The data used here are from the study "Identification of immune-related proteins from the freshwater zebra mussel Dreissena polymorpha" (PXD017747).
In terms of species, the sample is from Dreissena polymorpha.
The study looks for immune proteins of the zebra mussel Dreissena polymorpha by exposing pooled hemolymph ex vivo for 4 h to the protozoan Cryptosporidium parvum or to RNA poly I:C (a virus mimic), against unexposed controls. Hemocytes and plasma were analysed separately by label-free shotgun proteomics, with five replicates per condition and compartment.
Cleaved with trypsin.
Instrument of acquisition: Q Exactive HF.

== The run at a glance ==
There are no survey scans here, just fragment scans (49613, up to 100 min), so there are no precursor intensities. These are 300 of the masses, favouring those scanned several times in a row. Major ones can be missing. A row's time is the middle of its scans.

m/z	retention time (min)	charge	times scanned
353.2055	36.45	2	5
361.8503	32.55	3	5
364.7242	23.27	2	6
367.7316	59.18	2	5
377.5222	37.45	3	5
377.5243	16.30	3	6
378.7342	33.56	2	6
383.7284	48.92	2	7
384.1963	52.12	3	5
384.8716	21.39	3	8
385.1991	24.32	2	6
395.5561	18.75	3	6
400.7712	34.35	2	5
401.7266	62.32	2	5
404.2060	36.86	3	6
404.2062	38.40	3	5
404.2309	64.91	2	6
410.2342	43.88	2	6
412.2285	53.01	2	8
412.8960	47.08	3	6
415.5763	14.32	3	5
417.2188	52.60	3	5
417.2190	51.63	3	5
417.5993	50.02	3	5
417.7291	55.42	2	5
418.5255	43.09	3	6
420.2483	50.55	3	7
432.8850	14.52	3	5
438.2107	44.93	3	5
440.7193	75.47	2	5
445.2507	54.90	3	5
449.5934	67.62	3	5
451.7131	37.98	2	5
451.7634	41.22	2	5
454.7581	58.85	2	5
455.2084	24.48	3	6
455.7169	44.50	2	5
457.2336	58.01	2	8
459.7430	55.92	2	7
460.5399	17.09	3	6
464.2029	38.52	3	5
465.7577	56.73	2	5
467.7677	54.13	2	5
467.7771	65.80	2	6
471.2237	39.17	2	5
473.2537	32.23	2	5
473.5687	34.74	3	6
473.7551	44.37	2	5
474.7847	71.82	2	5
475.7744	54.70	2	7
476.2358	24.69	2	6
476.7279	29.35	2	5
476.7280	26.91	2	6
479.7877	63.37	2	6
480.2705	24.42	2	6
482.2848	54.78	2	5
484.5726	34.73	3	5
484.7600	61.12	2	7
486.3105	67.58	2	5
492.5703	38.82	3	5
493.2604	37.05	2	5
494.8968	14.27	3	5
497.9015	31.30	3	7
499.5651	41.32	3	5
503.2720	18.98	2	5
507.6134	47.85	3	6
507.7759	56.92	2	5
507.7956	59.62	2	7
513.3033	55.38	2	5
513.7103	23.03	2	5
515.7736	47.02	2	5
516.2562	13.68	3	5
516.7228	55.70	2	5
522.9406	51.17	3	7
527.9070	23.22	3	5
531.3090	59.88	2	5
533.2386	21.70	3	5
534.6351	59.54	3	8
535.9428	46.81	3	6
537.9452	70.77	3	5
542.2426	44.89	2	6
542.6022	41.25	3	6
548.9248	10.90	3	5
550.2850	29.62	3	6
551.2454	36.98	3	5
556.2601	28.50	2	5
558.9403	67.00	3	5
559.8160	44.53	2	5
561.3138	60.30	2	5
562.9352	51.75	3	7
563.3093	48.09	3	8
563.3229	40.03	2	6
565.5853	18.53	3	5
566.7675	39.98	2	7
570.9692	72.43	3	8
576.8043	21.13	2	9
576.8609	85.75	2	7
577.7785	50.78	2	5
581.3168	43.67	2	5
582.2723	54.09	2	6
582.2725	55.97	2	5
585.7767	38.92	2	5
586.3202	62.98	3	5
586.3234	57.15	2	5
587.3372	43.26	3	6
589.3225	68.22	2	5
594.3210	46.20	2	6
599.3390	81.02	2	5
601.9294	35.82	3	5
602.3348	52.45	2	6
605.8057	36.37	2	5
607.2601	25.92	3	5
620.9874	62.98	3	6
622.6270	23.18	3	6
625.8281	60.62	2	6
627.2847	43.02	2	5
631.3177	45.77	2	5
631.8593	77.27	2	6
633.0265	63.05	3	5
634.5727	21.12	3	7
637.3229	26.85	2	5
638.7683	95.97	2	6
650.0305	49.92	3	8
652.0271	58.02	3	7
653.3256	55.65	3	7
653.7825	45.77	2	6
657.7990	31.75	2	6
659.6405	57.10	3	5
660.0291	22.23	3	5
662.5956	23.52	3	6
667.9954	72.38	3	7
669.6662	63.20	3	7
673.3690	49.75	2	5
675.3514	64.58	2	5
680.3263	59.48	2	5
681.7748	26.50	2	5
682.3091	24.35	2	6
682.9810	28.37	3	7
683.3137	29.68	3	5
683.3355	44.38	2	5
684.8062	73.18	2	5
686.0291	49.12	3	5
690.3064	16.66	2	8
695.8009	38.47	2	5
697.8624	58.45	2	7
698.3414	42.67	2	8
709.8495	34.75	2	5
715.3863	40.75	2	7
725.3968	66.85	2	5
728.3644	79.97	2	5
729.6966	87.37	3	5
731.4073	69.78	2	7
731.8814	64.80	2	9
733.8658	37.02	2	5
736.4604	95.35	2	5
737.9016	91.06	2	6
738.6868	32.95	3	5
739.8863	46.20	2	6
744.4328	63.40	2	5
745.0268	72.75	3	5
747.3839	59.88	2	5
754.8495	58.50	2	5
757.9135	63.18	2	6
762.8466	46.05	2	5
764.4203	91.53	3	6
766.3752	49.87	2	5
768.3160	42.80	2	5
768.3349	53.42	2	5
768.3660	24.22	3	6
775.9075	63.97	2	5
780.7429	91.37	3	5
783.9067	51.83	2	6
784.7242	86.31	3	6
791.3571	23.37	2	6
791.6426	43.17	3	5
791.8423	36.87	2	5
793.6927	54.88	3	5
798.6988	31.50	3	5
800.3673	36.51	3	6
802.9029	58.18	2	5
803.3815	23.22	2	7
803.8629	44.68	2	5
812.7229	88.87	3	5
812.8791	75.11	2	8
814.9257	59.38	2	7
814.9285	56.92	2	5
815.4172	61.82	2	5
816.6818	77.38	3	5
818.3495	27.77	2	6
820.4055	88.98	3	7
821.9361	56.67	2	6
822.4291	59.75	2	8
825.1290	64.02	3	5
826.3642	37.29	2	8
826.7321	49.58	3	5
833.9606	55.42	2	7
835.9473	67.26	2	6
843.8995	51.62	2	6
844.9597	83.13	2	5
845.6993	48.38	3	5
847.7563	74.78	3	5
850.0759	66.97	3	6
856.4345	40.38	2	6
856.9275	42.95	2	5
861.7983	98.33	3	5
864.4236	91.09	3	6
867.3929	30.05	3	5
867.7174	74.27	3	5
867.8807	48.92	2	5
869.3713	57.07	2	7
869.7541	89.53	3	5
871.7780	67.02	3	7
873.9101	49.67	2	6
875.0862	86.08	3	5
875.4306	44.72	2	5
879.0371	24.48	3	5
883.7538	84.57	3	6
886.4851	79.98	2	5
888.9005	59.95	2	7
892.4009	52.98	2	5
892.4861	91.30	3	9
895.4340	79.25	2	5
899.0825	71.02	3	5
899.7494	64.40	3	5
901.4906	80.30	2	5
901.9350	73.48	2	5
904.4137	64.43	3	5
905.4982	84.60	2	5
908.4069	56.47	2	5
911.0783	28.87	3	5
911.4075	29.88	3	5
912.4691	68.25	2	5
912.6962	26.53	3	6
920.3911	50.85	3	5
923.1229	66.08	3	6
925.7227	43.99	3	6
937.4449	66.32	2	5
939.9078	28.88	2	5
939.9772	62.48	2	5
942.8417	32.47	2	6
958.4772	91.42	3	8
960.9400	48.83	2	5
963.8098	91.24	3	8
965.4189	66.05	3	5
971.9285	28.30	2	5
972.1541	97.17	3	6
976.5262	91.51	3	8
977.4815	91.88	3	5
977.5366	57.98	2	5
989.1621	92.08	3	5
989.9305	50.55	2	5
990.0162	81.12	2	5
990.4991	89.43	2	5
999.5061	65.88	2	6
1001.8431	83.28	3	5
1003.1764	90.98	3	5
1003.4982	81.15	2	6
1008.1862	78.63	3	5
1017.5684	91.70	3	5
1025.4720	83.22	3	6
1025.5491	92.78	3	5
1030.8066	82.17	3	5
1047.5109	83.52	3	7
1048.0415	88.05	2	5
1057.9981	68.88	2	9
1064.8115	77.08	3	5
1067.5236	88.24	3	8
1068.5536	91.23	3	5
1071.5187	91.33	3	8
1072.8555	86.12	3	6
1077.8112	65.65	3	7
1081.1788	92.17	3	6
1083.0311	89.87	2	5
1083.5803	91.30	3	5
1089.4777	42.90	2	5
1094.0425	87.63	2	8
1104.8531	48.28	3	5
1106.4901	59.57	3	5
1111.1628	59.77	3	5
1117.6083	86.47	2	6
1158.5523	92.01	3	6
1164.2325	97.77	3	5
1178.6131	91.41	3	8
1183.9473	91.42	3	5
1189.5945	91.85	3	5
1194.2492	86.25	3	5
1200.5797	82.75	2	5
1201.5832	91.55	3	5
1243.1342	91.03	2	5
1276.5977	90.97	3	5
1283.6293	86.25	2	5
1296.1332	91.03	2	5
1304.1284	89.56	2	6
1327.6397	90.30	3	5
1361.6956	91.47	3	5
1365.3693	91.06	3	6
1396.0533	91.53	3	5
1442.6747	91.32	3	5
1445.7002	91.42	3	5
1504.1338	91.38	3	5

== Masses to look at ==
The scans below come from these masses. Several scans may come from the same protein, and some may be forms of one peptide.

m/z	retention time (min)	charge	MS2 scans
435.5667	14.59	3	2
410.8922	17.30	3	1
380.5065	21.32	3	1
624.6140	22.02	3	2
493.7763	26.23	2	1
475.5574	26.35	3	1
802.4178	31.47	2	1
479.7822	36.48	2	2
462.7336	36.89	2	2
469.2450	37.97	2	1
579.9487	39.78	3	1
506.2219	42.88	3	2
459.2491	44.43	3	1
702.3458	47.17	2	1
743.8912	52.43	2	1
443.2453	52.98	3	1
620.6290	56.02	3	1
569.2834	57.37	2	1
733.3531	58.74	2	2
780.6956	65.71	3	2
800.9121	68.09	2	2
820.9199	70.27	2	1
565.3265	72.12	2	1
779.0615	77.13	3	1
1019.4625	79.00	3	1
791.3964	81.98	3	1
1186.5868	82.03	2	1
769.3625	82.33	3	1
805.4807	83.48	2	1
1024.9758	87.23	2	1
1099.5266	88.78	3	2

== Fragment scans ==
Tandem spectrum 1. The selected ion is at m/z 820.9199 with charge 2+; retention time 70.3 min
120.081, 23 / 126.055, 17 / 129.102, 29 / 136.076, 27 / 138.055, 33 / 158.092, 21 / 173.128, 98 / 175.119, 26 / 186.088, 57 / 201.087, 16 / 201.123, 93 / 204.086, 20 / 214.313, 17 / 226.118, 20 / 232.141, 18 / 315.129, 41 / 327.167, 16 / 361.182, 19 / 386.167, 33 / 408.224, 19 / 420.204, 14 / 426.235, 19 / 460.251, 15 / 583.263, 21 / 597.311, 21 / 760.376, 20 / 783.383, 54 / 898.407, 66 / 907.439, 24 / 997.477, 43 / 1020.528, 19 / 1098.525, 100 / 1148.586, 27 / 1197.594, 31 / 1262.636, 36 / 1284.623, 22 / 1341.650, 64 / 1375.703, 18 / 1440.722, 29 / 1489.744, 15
Match: TVVGSVTVDSIYGGMR
Match confidence: 0.99
Explained peaks: y1+ = 175.119, y4+ = 420.204, y5+ = 583.263, y7+ = 783.383, y8+ = 898.407, y9+ = 997.477, y10+ = 1098.525, y11+ = 1197.594, y12+ = 1284.623, y13+ = 1341.650, y14+ = 1440.722, b2+ = 201.123, y1-NH3+ = 158.092, b5-H2O+ = 426.235, a2+ = 173.128, immonium Y = 136.076

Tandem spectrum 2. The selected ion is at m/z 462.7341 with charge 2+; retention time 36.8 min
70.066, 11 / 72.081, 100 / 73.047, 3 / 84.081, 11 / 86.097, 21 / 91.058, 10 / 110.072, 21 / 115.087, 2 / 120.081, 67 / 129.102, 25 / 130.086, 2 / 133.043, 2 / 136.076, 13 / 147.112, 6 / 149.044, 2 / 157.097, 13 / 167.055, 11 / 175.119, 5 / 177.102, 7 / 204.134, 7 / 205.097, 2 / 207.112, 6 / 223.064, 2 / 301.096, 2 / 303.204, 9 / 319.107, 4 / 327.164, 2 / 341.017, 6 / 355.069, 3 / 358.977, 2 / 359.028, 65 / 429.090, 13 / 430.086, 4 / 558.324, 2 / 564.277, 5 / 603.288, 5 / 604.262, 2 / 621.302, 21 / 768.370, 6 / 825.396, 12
Match: VGFGTC[Carbamidomethyl]VGK
Match confidence: 0.99
Explained peaks: y1+ = 147.112, y2+ = 204.134, y3+ = 303.204, y5+ = 564.277, y6+ = 621.302, y7+ = 768.370, y8+ = 825.396, b2+ = 157.097, y1-NH3+ = 130.086, y6-H2O+ = 603.288, a2+ = 129.102, int. GF-CO = 177.102, int. GF = 205.097, int. GTC[Carbamidomethyl]-H2O = 301.096, int. GTC[Carbamidomethyl] = 319.107, immonium V = 72.081, immonium K-NH3 = 84.081, immonium F = 120.081, immonium C(cam) = 133.043

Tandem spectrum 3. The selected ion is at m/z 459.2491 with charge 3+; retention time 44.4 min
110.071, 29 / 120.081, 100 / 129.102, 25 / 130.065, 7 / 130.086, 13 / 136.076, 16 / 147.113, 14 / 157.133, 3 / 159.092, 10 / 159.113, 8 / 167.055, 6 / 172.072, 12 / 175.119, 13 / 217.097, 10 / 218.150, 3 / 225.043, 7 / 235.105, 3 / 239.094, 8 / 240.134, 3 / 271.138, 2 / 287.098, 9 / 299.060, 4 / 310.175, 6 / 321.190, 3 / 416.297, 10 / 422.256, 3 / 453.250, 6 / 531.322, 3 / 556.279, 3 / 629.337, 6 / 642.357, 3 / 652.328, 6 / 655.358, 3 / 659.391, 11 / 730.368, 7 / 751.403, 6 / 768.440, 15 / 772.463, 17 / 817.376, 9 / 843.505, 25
Match: FDGNVALQDKIR
Match confidence: 0.99
Explained peaks: y1+ = 175.119, y3+ = 416.297, y4+ = 531.322, y5+ = 659.391, y6+ = 772.463, y7+ = 843.505, y7++ = 422.256, y5-NH3+ = 642.357, y5-H2O++ = 321.190, a2+ = 235.105, precursor-H2O+++ = 453.250, int. GN = 172.072, int. GNV = 271.138, int. DGN = 287.098, immonium F = 120.081

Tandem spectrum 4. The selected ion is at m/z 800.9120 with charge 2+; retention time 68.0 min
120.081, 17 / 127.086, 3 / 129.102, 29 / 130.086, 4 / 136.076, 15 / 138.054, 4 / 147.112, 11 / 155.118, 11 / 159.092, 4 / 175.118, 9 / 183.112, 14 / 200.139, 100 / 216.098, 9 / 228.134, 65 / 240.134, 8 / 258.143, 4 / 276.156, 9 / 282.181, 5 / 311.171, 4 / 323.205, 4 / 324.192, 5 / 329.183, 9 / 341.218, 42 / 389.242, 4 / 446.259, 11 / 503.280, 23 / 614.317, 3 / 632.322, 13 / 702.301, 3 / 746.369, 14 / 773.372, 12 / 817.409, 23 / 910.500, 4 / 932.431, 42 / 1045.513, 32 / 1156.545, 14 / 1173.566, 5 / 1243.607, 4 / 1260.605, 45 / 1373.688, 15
Match: NLLSQIDANEGGLEK
Match confidence: 0.99
Explained peaks: y1+ = 147.112, y2+ = 276.156, y3+ = 389.242, y4+ = 446.259, y5+ = 503.280, y6+ = 632.322, y7+ = 746.369, y8+ = 817.409, y9+ = 932.431, y10+ = 1045.513, y11+ = 1173.566, y12+ = 1260.605, y13+ = 1373.688, b2+ = 228.134, b3+ = 341.218, y1-H2O+ = 129.102, y1-NH3+ = 130.086, y2-H2O+ = 258.143, y6-H2O+ = 614.317, y11-NH3+ = 1156.545, b3-H2O+ = 323.205, b3-NH3+ = 324.192, a2+ = 200.139, int. SQ = 216.098, int. LSQ-H2O = 311.171, int. LSQ = 329.183

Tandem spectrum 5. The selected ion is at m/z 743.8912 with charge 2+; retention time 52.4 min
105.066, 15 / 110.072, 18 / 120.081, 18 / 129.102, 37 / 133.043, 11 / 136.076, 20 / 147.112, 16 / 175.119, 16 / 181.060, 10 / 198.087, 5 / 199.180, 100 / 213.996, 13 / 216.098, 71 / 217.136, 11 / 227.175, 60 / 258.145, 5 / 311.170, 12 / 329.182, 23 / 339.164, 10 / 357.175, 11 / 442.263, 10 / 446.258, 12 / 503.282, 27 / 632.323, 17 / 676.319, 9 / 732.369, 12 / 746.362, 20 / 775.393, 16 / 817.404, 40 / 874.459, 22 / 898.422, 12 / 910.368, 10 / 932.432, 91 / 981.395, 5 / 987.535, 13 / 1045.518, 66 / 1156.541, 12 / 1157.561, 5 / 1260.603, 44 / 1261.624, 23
Compared with scan 4, the neutral mass is about 114.04 Da lighter. Shared peaks include that scan's y4+, y5+, y6+, y7+, y8+, y9+, y10+ and y12+. Shifted by that mass: scan 4's b3+ to 227.175 (b2+ here).
Match: LLSQIDANEGGLEK
Match confidence: 0.99
Explained peaks: y1+ = 147.112, y4+ = 446.258, y5+ = 503.282, y6+ = 632.323, y7+ = 746.362, y8+ = 817.404, y9+ = 932.432, y10+ = 1045.518, y12+ = 1260.603, b2+ = 227.175, b4+ = 442.263, y1-H2O+ = 129.102, y2-H2O+ = 258.145, y11-NH3+ = 1156.541, a2+ = 199.180, int. SQ-H2O = 198.087, int. SQ = 216.098, int. LSQ-H2O = 311.170, int. LSQ = 329.182, int. QID = 357.175

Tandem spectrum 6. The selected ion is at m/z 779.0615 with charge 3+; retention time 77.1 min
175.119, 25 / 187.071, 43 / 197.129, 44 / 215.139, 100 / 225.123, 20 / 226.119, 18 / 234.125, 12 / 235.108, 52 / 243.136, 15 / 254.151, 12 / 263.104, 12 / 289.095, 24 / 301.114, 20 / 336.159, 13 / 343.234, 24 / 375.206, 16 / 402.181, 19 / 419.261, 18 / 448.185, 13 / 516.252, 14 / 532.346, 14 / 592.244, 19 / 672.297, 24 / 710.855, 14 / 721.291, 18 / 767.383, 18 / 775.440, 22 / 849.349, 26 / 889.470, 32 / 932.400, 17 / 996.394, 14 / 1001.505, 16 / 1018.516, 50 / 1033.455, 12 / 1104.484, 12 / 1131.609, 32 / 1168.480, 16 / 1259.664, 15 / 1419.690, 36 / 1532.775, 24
Match: EIGENFLLC[Carbamidomethyl]QIENGGELGSKK
Match confidence: 0.99
Explained peaks: y4+ = 419.261, y5+ = 532.346, y8+ = 775.440, y9+ = 889.470, y10+ = 1018.516, y11+ = 1131.609, y12+ = 1259.664, y13+ = 1419.690, y14+ = 1532.775, b2+ = 243.136, y10-NH3+ = 1001.505, b2-H2O+ = 225.123, b6-H2O+ = 672.297, a2+ = 215.139, int. GE = 187.071, int. C[Carbamidomethyl]Q = 289.095, int. GEN = 301.114, int. NFL = 375.206, int. LC[Carbamidomethyl]Q = 402.181, int. GENF = 448.185

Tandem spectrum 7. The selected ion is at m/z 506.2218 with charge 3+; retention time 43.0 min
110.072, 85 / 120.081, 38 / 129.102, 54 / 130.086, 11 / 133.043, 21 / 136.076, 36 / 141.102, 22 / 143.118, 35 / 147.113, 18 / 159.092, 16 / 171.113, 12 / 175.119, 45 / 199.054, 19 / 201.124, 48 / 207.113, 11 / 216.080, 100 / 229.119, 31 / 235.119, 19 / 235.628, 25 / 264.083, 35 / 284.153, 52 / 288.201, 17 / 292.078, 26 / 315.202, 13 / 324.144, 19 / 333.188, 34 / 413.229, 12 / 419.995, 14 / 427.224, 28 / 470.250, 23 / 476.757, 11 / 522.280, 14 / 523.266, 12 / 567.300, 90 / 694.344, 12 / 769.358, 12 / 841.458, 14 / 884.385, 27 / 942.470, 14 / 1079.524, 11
Match: C[Carbamidomethyl]MLDIDSDPHSAR
Match confidence: 0.99
Explained peaks: y1+ = 175.119, y3+ = 333.188, y4+ = 470.250, y4++ = 235.628, y5+ = 567.300, y5++ = 284.153, y7+ = 769.358, y8+ = 884.385, b2+ = 292.078, a1+ = 133.043, a2+ = 264.083, int. LD-CO = 201.124, int. LD = 229.119, int. PH = 235.119, immonium H = 110.072

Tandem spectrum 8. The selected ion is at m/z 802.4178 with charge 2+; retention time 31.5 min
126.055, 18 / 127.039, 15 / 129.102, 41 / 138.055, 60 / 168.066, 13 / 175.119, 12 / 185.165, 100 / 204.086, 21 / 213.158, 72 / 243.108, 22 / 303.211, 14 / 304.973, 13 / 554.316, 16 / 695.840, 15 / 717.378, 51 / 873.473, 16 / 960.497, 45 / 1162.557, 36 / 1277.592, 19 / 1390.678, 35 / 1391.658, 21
Match: IVLDSDSGVYGGHKR isolated at M+1
Match confidence: 0.99
Explained peaks: y1+ = 175.119, y2+ = 303.211, y5+ = 554.316, y6+ = 717.378, y8+ = 873.473, y9+ = 960.497, y11+ = 1162.557, y12+ = 1277.592, y13+ = 1390.678, y13++ = 695.840, b2+ = 213.158, a2+ = 185.165

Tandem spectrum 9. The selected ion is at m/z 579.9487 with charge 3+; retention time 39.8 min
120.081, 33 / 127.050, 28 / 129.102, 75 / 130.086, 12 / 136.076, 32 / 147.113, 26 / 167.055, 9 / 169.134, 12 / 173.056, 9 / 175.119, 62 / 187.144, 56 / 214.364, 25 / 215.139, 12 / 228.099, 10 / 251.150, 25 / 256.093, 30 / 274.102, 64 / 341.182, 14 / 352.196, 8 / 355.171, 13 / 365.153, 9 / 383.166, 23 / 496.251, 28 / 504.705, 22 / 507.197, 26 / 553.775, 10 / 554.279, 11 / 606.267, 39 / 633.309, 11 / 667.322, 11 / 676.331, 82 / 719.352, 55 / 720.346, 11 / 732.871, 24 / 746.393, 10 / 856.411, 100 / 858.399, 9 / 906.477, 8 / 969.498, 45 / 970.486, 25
Match: GDTIGSTHLHLVC[Carbamidomethyl]GDR
Match confidence: 0.99
Explained peaks: y1+ = 175.119, y4+ = 507.197, y5+ = 606.267, y6+ = 719.352, y7+ = 856.411, y8+ = 969.498, y9++ = 553.775, y12++ = 676.331, y13++ = 732.871, b2+ = 173.056, b3+ = 274.102, y12-H2O++ = 667.322, b3-H2O+ = 256.093, int. TI-CO = 187.144, int. TI = 215.139, int. HL = 251.150, int. THL = 352.196, int. GSTH = 383.166, y9++ iso1 = 554.279

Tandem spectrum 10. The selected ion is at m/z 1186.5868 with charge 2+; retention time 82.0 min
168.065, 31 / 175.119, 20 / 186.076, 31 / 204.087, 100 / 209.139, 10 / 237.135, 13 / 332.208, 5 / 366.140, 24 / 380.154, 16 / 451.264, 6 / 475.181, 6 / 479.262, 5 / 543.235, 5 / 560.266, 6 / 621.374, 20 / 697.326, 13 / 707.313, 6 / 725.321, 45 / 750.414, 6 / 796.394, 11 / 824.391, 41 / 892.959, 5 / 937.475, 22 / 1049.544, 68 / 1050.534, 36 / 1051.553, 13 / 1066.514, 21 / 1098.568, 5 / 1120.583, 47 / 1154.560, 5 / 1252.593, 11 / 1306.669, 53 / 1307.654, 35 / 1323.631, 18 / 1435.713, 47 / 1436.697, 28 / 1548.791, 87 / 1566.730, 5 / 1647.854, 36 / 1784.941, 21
Match: TSDNGIHVLEWAPMAEGIYLR
Match confidence: 0.99
Explained peaks: y1+ = 175.119, y3+ = 451.264, y5+ = 621.374, y6+ = 750.414, y9+ = 1049.544, y10+ = 1120.583, y11+ = 1306.669, y12+ = 1435.713, y13+ = 1548.791, y14+ = 1647.854, y15++ = 892.959, b5+ = 475.181, b7+ = 725.321, b8+ = 824.391, b9+ = 937.475, b10+ = 1066.514, b11+ = 1252.593, b12+ = 1323.631, b7-H2O+ = 707.313, a7+ = 697.326, a8+ = 796.394, int. HV-CO = 209.139, int. HV = 237.135, int. HVLE = 479.262

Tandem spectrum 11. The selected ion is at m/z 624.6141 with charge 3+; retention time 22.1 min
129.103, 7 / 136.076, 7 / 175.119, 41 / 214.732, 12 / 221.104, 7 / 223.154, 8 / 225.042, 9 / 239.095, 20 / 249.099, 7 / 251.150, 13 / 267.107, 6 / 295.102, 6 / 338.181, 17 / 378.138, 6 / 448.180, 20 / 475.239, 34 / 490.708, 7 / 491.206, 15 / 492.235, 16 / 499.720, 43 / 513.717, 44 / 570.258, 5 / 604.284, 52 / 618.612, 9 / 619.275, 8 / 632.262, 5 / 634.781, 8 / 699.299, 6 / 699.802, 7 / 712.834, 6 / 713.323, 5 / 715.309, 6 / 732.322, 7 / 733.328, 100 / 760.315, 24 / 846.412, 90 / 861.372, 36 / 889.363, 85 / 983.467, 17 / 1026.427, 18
Match: MC[Carbamidomethyl]RPSQEHLEEHYR
Match confidence: 0.99
Explained peaks: y1+ = 175.119, y2+ = 338.181, y3+ = 475.239, y4+ = 604.284, y5+ = 733.328, y6+ = 846.412, y7+ = 983.467, y7++ = 492.235, y11++ = 712.834, b3+ = 448.180, b5+ = 632.262, b6+ = 760.315, b7+ = 889.363, b8+ = 1026.427, b8++ = 513.717, b9++ = 570.258, b10++ = 634.781, b11++ = 699.299, y5-H2O+ = 715.309, a7+ = 861.372, precursor-H2O+++ = 618.612, int. HL-CO = 223.154, int. EH-H2O = 249.099, int. HL = 251.150, int. EH = 267.107, immonium Y = 136.076, b11++ iso1 = 699.802

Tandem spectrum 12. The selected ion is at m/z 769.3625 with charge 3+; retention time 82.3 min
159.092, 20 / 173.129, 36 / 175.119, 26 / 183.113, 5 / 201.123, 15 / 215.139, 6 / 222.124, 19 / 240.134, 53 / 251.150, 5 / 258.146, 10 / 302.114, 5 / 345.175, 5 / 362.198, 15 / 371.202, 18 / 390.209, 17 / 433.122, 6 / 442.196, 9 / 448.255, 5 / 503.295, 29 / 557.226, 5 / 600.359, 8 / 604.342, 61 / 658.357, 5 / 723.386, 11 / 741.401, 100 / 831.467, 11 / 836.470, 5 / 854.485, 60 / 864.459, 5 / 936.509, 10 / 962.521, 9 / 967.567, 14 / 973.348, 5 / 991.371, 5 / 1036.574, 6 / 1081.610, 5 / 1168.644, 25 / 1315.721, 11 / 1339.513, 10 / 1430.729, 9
Match: EKSDDDWDFSNIIHTLTNR
Match confidence: 0.99
Explained peaks: y1+ = 175.119, y3+ = 390.209, y4+ = 503.295, y5+ = 604.342, y6+ = 741.401, y6++ = 371.202, y7+ = 854.485, y8+ = 967.567, y9+ = 1081.610, y10+ = 1168.644, y11+ = 1315.721, y11++ = 658.357, y12+ = 1430.729, b2+ = 258.146, b3+ = 345.175, b8+ = 991.371, b11+ = 1339.513, y6-H2O+ = 723.386, y6-H2O++ = 362.198, y7-H2O+ = 836.470, b2-H2O+ = 240.134, b4-H2O+ = 442.196, b5-H2O+ = 557.226, b8-H2O+ = 973.348, int. TL = 215.139, int. IH = 251.150, int. DW = 302.114, int. SDDD = 433.122, immonium W = 159.092

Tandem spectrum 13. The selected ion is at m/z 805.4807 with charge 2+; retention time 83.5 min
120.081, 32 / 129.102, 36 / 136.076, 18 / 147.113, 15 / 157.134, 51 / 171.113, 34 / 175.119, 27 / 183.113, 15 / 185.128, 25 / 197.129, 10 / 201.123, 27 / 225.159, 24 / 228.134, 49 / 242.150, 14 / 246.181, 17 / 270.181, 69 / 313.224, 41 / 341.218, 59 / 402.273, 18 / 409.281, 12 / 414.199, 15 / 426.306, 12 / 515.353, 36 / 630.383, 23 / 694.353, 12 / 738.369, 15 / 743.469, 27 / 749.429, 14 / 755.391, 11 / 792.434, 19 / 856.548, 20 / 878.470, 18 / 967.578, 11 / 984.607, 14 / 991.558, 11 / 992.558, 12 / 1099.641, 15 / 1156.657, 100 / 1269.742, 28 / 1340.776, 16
Match: IGVAIGDQILDLGVVK
Match confidence: 0.99
Explained peaks: y1+ = 147.113, y2+ = 246.181, y4+ = 402.273, y5+ = 515.353, y6+ = 630.383, y7+ = 743.469, y8+ = 856.548, y9+ = 984.607, y10+ = 1099.641, y11+ = 1156.657, y12+ = 1269.742, y13+ = 1340.776, b2+ = 171.113, b3+ = 270.181, b4+ = 341.218, y1-H2O+ = 129.102, y9-NH3+ = 967.578, a4+ = 313.224, int. AI-CO = 157.134, int. AI = 185.128, int. GVA = 228.134, int. QI = 242.150, int. IGDQ = 414.199

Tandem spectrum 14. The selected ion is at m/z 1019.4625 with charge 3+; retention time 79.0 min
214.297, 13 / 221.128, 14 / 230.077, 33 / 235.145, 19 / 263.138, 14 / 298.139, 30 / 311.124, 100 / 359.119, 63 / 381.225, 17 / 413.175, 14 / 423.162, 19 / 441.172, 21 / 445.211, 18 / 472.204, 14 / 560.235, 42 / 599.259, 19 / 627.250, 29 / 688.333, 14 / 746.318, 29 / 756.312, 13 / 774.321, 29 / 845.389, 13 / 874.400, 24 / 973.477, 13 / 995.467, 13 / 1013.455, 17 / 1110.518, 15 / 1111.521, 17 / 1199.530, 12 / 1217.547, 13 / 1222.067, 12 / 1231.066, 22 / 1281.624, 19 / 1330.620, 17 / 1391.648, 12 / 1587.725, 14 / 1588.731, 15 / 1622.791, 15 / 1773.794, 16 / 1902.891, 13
Match: ESSHWFKEGEIQEWKPAEFDWVYE
Match confidence: 0.90
Explained peaks: y2+ = 311.124, y16++ = 1013.455, b4+ = 441.172, b5+ = 627.250, b6+ = 774.321, b11+ = 1330.620, b13+ = 1587.725, b14+ = 1773.794, b20++ = 1231.066, b4-H2O+ = 423.162, b6-H2O+ = 756.312, b10-H2O+ = 1199.530, b20-H2O++ = 1222.067, a4+ = 413.175, a5+ = 599.259, int. PAE = 298.139, int. PAEF = 445.211, int. PAEFD = 560.235, int. PAEFDW = 746.318, b13+ iso1 = 1588.731

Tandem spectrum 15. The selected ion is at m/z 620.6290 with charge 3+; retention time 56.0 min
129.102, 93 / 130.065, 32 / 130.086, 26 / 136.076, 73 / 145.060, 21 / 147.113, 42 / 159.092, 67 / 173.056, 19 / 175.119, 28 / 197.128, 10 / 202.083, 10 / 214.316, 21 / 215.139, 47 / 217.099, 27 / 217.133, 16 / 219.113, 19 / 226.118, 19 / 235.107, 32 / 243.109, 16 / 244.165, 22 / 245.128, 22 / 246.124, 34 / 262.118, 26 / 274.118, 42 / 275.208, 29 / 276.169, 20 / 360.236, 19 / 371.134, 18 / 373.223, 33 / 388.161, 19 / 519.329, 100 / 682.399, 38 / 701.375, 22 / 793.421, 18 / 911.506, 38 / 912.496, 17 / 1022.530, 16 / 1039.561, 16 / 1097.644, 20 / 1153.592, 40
Match: GDFNSWNQTQYPFKK
Match confidence: 0.99
Explained peaks: y1+ = 147.113, y2+ = 275.208, y4+ = 519.329, y5+ = 682.399, y7+ = 911.506, y8+ = 1039.561, y9+ = 1153.592, b2+ = 173.056, y1-H2O+ = 129.102, y1-NH3+ = 130.086, y6-NH3+ = 793.421, y8-NH3+ = 1022.530, a2+ = 145.060, int. NS = 202.083, int. PF-CO = 217.133, int. NQ = 243.109, int. PF = 245.128, int. SW-CO = 246.124, int. FN = 262.118, int. SW = 274.118, int. FK = 276.169, int. PFK = 373.223, int. NSW = 388.161, immonium Y = 136.076, immonium W = 159.092

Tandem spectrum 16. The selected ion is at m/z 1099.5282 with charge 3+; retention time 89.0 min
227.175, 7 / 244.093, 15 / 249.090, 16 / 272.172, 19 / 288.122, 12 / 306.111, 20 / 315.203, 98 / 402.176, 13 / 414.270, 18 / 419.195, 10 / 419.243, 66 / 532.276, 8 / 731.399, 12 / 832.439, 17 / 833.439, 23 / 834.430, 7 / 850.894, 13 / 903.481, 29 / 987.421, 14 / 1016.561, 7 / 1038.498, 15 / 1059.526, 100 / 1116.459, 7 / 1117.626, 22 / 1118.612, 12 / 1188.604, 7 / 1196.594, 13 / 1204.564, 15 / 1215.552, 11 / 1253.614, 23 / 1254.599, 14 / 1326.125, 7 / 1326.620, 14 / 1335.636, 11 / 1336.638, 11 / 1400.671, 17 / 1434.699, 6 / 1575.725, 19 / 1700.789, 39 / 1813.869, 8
Match: LITM[Oxidation]GLGGEGYLN[Deamidated]FIGNEFGHPEWLDFPR
Match confidence: 0.80
Not ruled out: LITM[Oxidation]GLGGEGYLNFIGNEFGHPEWLDFPR isolated at M+1, probability 0.05
Either deamidation, or the instrument picked a heavier isotope.
Explained peaks (best match): y2+ = 272.172, y3+ = 419.243, y6+ = 833.439, y8+ = 1059.526, y9+ = 1196.594, y10+ = 1253.614, y11+ = 1400.671, y14+ = 1700.789, y14++ = 850.894, y15+ = 1813.869, y17++ = 1038.498, y23++ = 1326.620, b2+ = 227.175, b5+ = 532.276, b13+ = 1336.638, int. NE = 244.093, int. TM[Oxidation] = 249.090, int. TM[Oxidation]G = 306.111, int. ITM[Oxidation]G = 419.195

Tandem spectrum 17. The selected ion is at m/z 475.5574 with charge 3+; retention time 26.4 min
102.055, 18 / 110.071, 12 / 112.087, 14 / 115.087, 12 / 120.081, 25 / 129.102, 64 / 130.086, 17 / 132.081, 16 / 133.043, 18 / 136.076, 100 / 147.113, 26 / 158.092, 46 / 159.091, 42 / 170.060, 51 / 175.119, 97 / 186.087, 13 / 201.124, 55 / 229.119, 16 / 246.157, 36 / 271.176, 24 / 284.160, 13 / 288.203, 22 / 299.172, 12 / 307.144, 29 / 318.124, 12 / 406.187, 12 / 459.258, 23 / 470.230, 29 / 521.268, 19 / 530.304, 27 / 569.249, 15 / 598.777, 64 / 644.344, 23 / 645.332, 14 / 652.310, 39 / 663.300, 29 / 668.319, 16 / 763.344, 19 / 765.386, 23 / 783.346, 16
Match: VEAADRDVYAC[Carbamidomethyl]R
Match confidence: 0.75
Explained peaks: y1+ = 175.119, y3+ = 406.187, y4+ = 569.249, y5+ = 668.319, y6+ = 783.346, y7++ = 470.230, y10++ = 598.777, y11++ = 663.300, b2+ = 229.119, y1-NH3+ = 158.092, y2-NH3+ = 318.124, a2+ = 201.124, immonium E = 102.055, immonium R-NH3 = 112.087, immonium C(cam) = 133.043, immonium Y = 136.076

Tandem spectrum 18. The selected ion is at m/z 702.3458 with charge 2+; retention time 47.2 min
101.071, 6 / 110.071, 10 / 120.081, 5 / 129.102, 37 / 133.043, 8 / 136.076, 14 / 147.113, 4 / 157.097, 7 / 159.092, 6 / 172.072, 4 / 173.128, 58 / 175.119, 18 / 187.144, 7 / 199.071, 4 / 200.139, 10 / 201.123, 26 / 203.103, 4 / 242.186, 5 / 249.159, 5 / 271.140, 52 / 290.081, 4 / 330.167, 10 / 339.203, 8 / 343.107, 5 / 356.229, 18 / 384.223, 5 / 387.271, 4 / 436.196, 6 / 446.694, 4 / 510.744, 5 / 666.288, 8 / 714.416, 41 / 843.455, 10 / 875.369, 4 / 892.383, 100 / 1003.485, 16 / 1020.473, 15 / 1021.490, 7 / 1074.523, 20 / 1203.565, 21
Match: TVEAC[Carbamidomethyl]EPTEVLR
Match confidence: 0.99
Explained peaks: y1+ = 175.119, y3+ = 387.271, y6+ = 714.416, y7+ = 843.455, y8+ = 1003.485, y9+ = 1074.523, y10+ = 1203.565, b2+ = 201.123, b3+ = 330.167, a2+ = 173.128, immonium C(cam) = 133.043

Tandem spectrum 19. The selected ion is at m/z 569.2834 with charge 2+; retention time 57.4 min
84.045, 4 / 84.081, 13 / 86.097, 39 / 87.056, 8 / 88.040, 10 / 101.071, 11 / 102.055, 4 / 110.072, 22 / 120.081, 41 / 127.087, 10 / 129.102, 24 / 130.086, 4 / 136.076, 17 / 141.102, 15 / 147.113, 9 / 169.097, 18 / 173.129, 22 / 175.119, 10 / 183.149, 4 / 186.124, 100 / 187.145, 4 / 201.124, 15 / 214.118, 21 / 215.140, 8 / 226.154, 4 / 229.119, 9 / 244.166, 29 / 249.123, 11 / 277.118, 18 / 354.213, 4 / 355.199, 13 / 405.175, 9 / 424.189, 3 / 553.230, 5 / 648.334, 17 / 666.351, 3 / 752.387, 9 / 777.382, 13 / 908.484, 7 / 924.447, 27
Match: NVFEFEQPK
Match confidence: 0.95
Explained peaks: y1+ = 147.113, y2+ = 244.166, y5+ = 648.334, y6+ = 777.382, y7+ = 924.447, b2+ = 214.118, y1-H2O+ = 129.102, y1-NH3+ = 130.086, y2-H2O+ = 226.154, y3-H2O+ = 354.213, y3-NH3+ = 355.199, a1+ = 87.056, a2+ = 186.124, int. FE-CO = 249.123, int. FE = 277.118, int. FEQ = 405.175, int. FEF = 424.189, int. FEFE = 553.230, immonium E-H2O = 84.045, immonium K-NH3 = 84.081, immonium Q = 101.071, immonium E = 102.055, immonium F = 120.081

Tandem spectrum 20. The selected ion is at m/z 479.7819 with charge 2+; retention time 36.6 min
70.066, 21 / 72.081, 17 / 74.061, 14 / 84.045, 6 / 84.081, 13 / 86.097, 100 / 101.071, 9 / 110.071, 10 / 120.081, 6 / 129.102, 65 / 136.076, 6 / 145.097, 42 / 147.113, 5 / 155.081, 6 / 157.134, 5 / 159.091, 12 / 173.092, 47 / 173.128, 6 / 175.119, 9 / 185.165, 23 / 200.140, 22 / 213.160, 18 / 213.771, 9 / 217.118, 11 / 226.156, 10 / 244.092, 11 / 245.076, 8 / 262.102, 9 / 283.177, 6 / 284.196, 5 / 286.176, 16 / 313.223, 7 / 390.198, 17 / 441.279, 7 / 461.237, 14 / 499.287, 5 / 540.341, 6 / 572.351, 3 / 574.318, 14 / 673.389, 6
Match: TAIVLAKQD
Match confidence: 0.99
Explained peaks: y2+ = 262.102, y3+ = 390.198, y4+ = 461.237, y5+ = 574.318, y6+ = 673.389, b2+ = 173.092, b3+ = 286.176, y2-H2O+ = 244.092, y2-NH3+ = 245.076, b2-H2O+ = 155.081, a1+ = 74.061, a2+ = 145.097, int. IV-CO = 185.165, int. AK = 200.140, int. IV = 213.160, int. AIV = 284.196, int. LAK = 313.223, int. LAKQ = 441.279, immonium V = 72.081, immonium Q-NH3 = 84.045, immonium K-NH3 = 84.081, immonium L/I = 86.097, immonium Q = 101.071

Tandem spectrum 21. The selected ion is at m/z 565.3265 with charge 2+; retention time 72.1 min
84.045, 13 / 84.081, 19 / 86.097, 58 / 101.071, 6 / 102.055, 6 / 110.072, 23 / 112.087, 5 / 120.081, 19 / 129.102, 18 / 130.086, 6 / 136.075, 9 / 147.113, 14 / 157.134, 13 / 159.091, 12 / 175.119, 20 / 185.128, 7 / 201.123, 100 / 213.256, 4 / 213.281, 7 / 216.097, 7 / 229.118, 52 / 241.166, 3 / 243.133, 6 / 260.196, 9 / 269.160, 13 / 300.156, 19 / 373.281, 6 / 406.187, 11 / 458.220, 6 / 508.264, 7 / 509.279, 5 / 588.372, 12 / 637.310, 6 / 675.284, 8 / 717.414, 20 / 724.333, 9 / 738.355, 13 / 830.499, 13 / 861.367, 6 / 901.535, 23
Match: DLALESQILK
Match confidence: 0.99
Explained peaks: y1+ = 147.113, y2+ = 260.196, y3+ = 373.281, y5+ = 588.372, y6+ = 717.414, y7+ = 830.499, y8+ = 901.535, b2+ = 229.118, b3+ = 300.156, y1-H2O+ = 129.102, y1-NH3+ = 130.086, a2+ = 201.123, int. LA-CO = 157.134, int. LA = 185.128, int. SQ = 216.097, int. LE = 243.133, immonium E-H2O = 84.045, immonium K-NH3 = 84.081, immonium L/I = 86.097, immonium Q = 101.071, immonium E = 102.055

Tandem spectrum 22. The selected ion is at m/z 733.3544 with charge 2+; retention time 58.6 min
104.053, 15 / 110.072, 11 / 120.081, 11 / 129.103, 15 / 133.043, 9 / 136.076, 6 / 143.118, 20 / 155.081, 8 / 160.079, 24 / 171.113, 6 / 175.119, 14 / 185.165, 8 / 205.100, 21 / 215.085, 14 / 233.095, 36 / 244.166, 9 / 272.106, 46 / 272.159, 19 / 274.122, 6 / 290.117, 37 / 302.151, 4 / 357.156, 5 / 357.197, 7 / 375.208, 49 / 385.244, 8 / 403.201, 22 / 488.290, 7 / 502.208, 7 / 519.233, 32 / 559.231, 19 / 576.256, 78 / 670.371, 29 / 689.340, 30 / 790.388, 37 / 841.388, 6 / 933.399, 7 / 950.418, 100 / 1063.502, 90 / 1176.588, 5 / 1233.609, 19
Match: MTGIIC[Carbamidomethyl]TIGPSC[Carbamidomethyl]R
Match confidence: 0.99
Explained peaks: y1+ = 175.119, y4+ = 519.233, y5+ = 576.256, y6+ = 689.340, y7+ = 790.388, y8+ = 950.418, y9+ = 1063.502, y10+ = 1176.588, y11+ = 1233.609, b2+ = 233.095, b3+ = 290.117, b4+ = 403.201, y4-NH3+ = 502.208, y5-NH3+ = 559.231, y8-NH3+ = 933.399, b2-H2O+ = 215.085, b3-H2O+ = 272.106, a2+ = 205.100, a4+ = 375.208, int. GI-CO = 143.118, int. GP = 155.081, int. GI = 171.113, int. TGI = 272.159, int. IC[Carbamidomethyl] = 274.122, int. TGII = 385.244, immonium M = 104.053, immonium C(cam) = 133.043

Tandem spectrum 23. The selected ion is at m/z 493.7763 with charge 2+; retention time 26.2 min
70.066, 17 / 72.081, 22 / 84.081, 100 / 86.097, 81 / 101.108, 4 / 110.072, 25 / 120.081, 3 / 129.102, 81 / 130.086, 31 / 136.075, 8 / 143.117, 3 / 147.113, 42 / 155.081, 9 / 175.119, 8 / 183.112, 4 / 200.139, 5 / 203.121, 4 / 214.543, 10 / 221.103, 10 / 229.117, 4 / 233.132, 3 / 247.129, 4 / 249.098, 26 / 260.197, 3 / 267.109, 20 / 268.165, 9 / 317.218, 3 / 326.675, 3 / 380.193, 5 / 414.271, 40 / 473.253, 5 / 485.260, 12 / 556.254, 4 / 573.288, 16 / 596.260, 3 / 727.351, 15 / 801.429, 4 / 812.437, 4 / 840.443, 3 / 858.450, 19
Match: KGC[Carbamidomethyl]NLPGIK
Match confidence: 0.99
Explained peaks: y1+ = 147.113, y2+ = 260.197, y3+ = 317.218, y4+ = 414.271, y7+ = 801.429, y8+ = 858.450, b7+ = 727.351, b8+ = 840.443, y1-H2O+ = 129.102, y1-NH3+ = 130.086, b5-NH3+ = 556.254, a1+ = 101.108, precursor-NH3++ = 485.260, int. PG = 155.081, int. LPG = 268.165, immonium P = 70.066, immonium K-NH3 = 84.081, immonium L/I = 86.097

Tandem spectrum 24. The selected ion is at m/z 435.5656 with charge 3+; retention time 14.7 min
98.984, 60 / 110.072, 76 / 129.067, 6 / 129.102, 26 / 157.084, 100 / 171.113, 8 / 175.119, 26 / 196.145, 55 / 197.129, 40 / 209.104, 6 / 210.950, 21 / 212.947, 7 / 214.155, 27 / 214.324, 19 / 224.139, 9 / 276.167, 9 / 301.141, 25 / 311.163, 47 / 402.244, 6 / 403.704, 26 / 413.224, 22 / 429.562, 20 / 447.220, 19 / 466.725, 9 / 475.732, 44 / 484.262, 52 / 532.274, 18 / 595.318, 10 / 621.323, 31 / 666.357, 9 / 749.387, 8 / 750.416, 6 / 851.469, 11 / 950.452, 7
Match: QLLGSGGAHAHTR
Match confidence: 0.99
Explained peaks: y1+ = 175.119, y2+ = 276.167, y3+ = 413.224, y4+ = 484.262, y5+ = 621.323, y5++ = 311.163, y7+ = 749.387, y8++ = 403.704, y9++ = 447.220, y10+ = 950.452, y10++ = 475.732, y11++ = 532.274, y10-H2O++ = 466.725, b2-H2O+ = 224.139, b7-H2O+ = 595.318, b8-H2O+ = 666.357, a2+ = 214.155, precursor-H2O+++ = 429.562, int. GA = 129.067, int. LG = 171.113, int. AH = 209.104, immonium H = 110.072

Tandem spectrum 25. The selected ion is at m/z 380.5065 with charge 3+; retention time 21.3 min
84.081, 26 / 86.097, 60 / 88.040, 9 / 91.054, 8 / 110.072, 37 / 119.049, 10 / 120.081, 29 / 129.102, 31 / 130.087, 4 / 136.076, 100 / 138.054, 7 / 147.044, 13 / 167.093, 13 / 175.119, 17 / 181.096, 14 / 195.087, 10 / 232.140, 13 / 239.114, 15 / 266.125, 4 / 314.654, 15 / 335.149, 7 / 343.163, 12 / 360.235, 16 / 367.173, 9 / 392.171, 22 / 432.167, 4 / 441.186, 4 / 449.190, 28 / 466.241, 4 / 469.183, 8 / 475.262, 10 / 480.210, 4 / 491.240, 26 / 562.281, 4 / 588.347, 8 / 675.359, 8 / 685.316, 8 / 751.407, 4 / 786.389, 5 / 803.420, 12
Match: YQYGHVC[Carbamidomethyl]GR
Match confidence: 0.99
Explained peaks: y1+ = 175.119, y2+ = 232.140, y3+ = 392.171, y4+ = 491.240, y5++ = 314.654, y6+ = 685.316, y6++ = 343.163, y8-NH3++ = 480.210, immonium H = 110.072, immonium Y = 136.076
Further peaks fit a co-eluting peptide: VTHQLINC[Carbamidomethyl]R, 3+, precursor 380.87. Ions: y2+ = 335.149, y3+ = 449.190, b4+ = 466.241, y4+ = 562.281, y5+ = 675.359, y6+ = 803.420

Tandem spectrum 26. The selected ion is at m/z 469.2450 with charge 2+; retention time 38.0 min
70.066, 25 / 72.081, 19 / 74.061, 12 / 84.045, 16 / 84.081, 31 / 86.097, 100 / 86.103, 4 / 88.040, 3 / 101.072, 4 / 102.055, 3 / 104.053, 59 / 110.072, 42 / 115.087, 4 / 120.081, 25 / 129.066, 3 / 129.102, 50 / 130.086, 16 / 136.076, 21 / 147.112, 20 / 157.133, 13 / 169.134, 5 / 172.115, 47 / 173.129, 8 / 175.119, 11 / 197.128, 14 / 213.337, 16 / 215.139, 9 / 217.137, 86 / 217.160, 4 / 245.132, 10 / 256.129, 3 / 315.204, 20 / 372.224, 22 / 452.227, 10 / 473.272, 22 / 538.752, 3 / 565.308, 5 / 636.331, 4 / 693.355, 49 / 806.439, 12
Match: MLGYTGPAK
Match confidence: 0.99
Explained peaks: y1+ = 147.112, y3+ = 315.204, y4+ = 372.224, y5+ = 473.272, y6+ = 636.331, y7+ = 693.355, y8+ = 806.439, b2+ = 245.132, y1-H2O+ = 129.102, y1-NH3+ = 130.086, a2+ = 217.137, int. TGP = 256.129, immonium P = 70.066, immonium T = 74.061, immonium K-NH3 = 84.081, immonium L/I = 86.097, immonium M = 104.053, immonium Y = 136.076

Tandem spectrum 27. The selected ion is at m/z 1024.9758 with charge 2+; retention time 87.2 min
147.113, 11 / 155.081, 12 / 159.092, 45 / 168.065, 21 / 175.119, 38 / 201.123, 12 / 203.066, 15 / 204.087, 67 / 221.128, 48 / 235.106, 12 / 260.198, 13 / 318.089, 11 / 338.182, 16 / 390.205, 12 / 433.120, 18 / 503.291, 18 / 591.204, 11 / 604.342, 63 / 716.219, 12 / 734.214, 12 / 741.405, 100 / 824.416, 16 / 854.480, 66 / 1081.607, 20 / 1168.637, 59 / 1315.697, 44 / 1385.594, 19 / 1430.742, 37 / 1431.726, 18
Against scan 12, this peptide measures about 257.13 Da lighter. The peaks in common include scan 12's y4+, y5+, y6+, y7+, y9+, y10+, y11+ and y12+.
Match: SDDDWDFSNIIHTLTNR
Match confidence: 0.90
Explained peaks: y1+ = 175.119, y3+ = 390.205, y4+ = 503.291, y5+ = 604.342, y6+ = 741.405, y7+ = 854.480, y9+ = 1081.607, y10+ = 1168.637, y11+ = 1315.697, y12+ = 1430.742, b2+ = 203.066, b3+ = 318.089, b4+ = 433.120, b6+ = 734.214, b6-H2O+ = 716.219, int. FS = 235.106, immonium W = 159.092

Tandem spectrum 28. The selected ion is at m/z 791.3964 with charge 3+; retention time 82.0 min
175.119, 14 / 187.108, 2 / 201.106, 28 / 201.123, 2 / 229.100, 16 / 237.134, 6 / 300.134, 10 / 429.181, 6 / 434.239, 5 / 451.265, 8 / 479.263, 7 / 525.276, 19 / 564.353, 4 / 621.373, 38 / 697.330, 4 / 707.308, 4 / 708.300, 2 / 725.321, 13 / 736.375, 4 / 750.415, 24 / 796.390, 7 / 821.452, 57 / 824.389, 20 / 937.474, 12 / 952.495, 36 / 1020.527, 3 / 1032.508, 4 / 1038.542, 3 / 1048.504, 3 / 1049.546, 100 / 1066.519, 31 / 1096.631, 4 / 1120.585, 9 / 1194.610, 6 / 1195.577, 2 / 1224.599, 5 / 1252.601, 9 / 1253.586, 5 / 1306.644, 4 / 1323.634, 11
The same neutral mass as scan 10, at another charge and at about the same time. The peaks in common include scan 10's b11+, b12+, y1+, y3+, y5+, y6+, y9+ and y10+.
Match: TSDNGIHVLEWAPMAEGIYLR
Match confidence: 0.99
Explained peaks: y1+ = 175.119, y3+ = 451.265, y4+ = 564.353, y5+ = 621.373, y6+ = 750.415, y7+ = 821.452, y8+ = 952.495, y9+ = 1049.546, y9++ = 525.276, y10+ = 1120.585, b7+ = 725.321, b8+ = 824.389, b9+ = 937.474, b10+ = 1066.519, b11+ = 1252.601, b12+ = 1323.634, y3-NH3+ = 434.239, b7-H2O+ = 707.308, b7-NH3+ = 708.300, b10-H2O+ = 1048.504, a7+ = 697.330, a8+ = 796.390, a11+ = 1224.599, int. PM-CO = 201.106, int. PM = 229.100, int. HV = 237.134, int. PMAE = 429.181, int. HVLE = 479.263

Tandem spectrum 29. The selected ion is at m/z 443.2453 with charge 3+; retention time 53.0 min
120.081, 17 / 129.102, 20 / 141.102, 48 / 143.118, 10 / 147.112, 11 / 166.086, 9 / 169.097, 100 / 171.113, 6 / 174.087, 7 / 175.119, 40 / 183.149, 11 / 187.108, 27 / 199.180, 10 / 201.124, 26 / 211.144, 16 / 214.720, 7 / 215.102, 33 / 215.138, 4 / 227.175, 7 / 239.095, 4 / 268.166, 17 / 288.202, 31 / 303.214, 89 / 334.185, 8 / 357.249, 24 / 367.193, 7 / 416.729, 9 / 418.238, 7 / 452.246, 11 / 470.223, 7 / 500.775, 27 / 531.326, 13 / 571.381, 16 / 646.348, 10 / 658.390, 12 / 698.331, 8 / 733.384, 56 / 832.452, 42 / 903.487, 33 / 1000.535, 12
Match: VDLPAVSDIDKR
Match confidence: 0.99
Explained peaks: y1+ = 175.119, y2+ = 303.214, y3+ = 418.238, y4+ = 531.326, y5+ = 646.348, y6+ = 733.384, y6++ = 367.193, y7+ = 832.452, y7++ = 416.729, y8+ = 903.487, y8++ = 452.246, y9+ = 1000.535, y9++ = 500.775, y9+++ = 334.185, b2+ = 215.102, a2+ = 187.108, int. PA-CO = 141.102, int. AV-CO = 143.118, int. PA = 169.097, int. AV = 171.113, int. LP-CO = 183.149, int. LP = 211.144, int. PAV = 268.166, int. PAVSD = 470.223

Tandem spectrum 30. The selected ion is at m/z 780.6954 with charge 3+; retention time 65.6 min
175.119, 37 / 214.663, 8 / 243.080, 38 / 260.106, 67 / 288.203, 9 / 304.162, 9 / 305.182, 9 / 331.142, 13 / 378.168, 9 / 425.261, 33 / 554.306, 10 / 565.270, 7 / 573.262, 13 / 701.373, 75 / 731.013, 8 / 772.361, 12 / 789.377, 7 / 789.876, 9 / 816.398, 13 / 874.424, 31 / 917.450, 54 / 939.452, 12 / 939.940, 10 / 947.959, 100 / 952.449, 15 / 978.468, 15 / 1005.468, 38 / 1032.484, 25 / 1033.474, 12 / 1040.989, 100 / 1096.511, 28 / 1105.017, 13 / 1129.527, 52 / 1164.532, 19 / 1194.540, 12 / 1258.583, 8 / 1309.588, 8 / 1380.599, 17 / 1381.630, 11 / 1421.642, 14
Match: no reliable match

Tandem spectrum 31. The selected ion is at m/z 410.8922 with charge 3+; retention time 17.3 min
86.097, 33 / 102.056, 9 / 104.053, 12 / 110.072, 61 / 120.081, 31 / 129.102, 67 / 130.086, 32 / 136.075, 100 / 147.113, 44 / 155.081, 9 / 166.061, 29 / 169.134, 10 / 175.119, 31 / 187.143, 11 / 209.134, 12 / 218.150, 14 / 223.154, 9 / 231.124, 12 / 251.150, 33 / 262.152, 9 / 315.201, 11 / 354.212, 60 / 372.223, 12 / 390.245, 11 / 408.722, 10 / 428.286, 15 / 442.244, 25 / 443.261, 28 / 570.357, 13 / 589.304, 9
Match: KHPVYYAGPAK
Match confidence: 0.95
Explained peaks: y1+ = 147.113, y2+ = 218.150, y3+ = 315.201, y4+ = 372.223, y5+ = 443.261, y1-H2O+ = 129.102, y1-NH3+ = 130.086, y4-H2O+ = 354.212, int. GP = 155.081, immonium H = 110.072, immonium Y = 136.075

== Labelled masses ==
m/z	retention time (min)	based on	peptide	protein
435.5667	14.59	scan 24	QLLGSGGAHAHTR	Uncharacterized protein (A0A9D4I6R0)
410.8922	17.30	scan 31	KHPVYYAGPAK	a variant or close relative of fumarate hydratase (A0A9D4BMM3)
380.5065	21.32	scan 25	YQYGHVC[Carbamidomethyl]GR	Uncharacterized protein (A0A9D4LS31)
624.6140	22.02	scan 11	MC[Carbamidomethyl]RPSQEHLEEHYR	Nucleoside diphosphate kinase (A0A9D4KPC5)
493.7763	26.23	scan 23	KGC[Carbamidomethyl]NLPGIK	Pyruvate kinase (A0A9D4I507)
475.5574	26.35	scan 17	VEAADRDVYAC[Carbamidomethyl]R (uncertain)	-
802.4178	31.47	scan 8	IVLDSDSGVYGGHKR isolated at M+1	1,4-alpha-glucan branching enzyme (A0A9D4MWN9)
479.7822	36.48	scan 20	TAIVLAKQD	1,4-alpha-glucan branching enzyme (A0A9D4MWN9)
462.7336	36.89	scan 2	VGFGTC[Carbamidomethyl]VGK	Fumarylacetoacetase (A0A9D4EVE2)
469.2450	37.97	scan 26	MLGYTGPAK	Uncharacterized protein (A0A9D4LS31)
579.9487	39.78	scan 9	GDTIGSTHLHLVC[Carbamidomethyl]GDR	Uncharacterized protein (A0A9D4I6R0)
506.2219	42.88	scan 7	C[Carbamidomethyl]MLDIDSDPHSAR	Pyruvate kinase (A0A9D4I507)
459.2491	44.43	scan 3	FDGNVALQDKIR	Alpha-macroglobulin-like TED domain-containing protein (A0A9D4K911)
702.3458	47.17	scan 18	TVEAC[Carbamidomethyl]EPTEVLR	3'(2'),5'-bisphosphate nucleotidase 1 (A0A9D4L9D6)
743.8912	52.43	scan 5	LLSQIDANEGGLEK	1,4-alpha-glucan branching enzyme (A0A9D4MWN9)
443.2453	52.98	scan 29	VDLPAVSDIDKR	Pyruvate kinase (A0A9D4I507)
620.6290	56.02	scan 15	GDFNSWNQTQYPFKK	1,4-alpha-glucan branching enzyme (A0A9D4MWN9)
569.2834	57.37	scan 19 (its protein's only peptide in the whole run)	NVFEFEQPK	Hemoglobinase (A0A9D4QWF3) (or a close relative) (rests on one peptide)
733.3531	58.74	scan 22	MTGIIC[Carbamidomethyl]TIGPSC[Carbamidomethyl]R	Pyruvate kinase (A0A9D4I507)
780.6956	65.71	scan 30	unlabelled	-
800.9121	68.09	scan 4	NLLSQIDANEGGLEK	1,4-alpha-glucan branching enzyme (A0A9D4MWN9)
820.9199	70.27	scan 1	TVVGSVTVDSIYGGMR	Citrate synthase (A0A9D4NHY0)
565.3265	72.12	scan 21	DLALESQILK	fumarate hydratase (A0A9D4BMM3)
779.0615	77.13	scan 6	EIGENFLLC[Carbamidomethyl]QIENGGELGSKK	Pyruvate kinase (A0A9D4I507)
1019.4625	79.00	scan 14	ESSHWFKEGEIQEWKPAEFDWVYE	Nucleoside diphosphate kinase (A0A9D4KPC5)
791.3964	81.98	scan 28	TSDNGIHVLEWAPMAEGIYLR	1,4-alpha-glucan branching enzyme (A0A9D4MWN9)
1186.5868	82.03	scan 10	TSDNGIHVLEWAPMAEGIYLR	1,4-alpha-glucan branching enzyme (A0A9D4MWN9)
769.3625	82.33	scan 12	EKSDDDWDFSNIIHTLTNR	1,4-alpha-glucan branching enzyme (A0A9D4MWN9)
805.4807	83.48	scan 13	IGVAIGDQILDLGVVK	Fumarylacetoacetase (A0A9D4EVE2)
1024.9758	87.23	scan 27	SDDDWDFSNIIHTLTNR	1,4-alpha-glucan branching enzyme (A0A9D4MWN9)
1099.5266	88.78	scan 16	LITM[Oxidation]GLGGEGYLN[Deamidated]FIGNEFGHPEWLDFPR (uncertain)	1,4-alpha-glucan branching enzyme (A0A9D4MWN9)

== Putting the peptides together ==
- Scans 2 and 13: 2 peptides of Fumarylacetoacetase (DPMN_162690, A0A9D4EVE2). These scans cover residues 32-47 and 403-411 of its 418 residues.
- Scans 4, 5, 8, 10, 12, 15, 16, 20, 27 and 28: 9 peptides of 1,4-alpha-glucan branching enzyme (DPMN_007701, A0A9D4MWN9). These scans cover residues 36-50, 63-98, 432-450, 508-536, 637-651 and 680-688 of its 688 residues.
- Scans 6, 7, 22, 23 and 29: 5 peptides of Pyruvate kinase (DPMN_181123, A0A9D4I507). These scans cover residues 87-112 and 239-279 of its 630 residues.
- Scans 9 and 24: 2 peptides of Uncharacterized protein (DPMN_186676, A0A9D4I6R0). These scans cover residues 600-615 and 795-807 of its 932 residues.
- Scans 11 and 14: 2 peptides of Nucleoside diphosphate kinase (DPMN_116739, A0A9D4KPC5). These scans cover residues 42-55 and 131-154 of its 154 residues.
- Scans 21 and 31: 2 peptides of fumarate hydratase (DPMN_075402, A0A9D4BMM3) or of its close relatives.
- Scans 25 and 26: 2 peptides of Uncharacterized protein (DPMN_025763, A0A9D4LS31). These scans cover residues 52-60 and 608-616 of its 943 residues.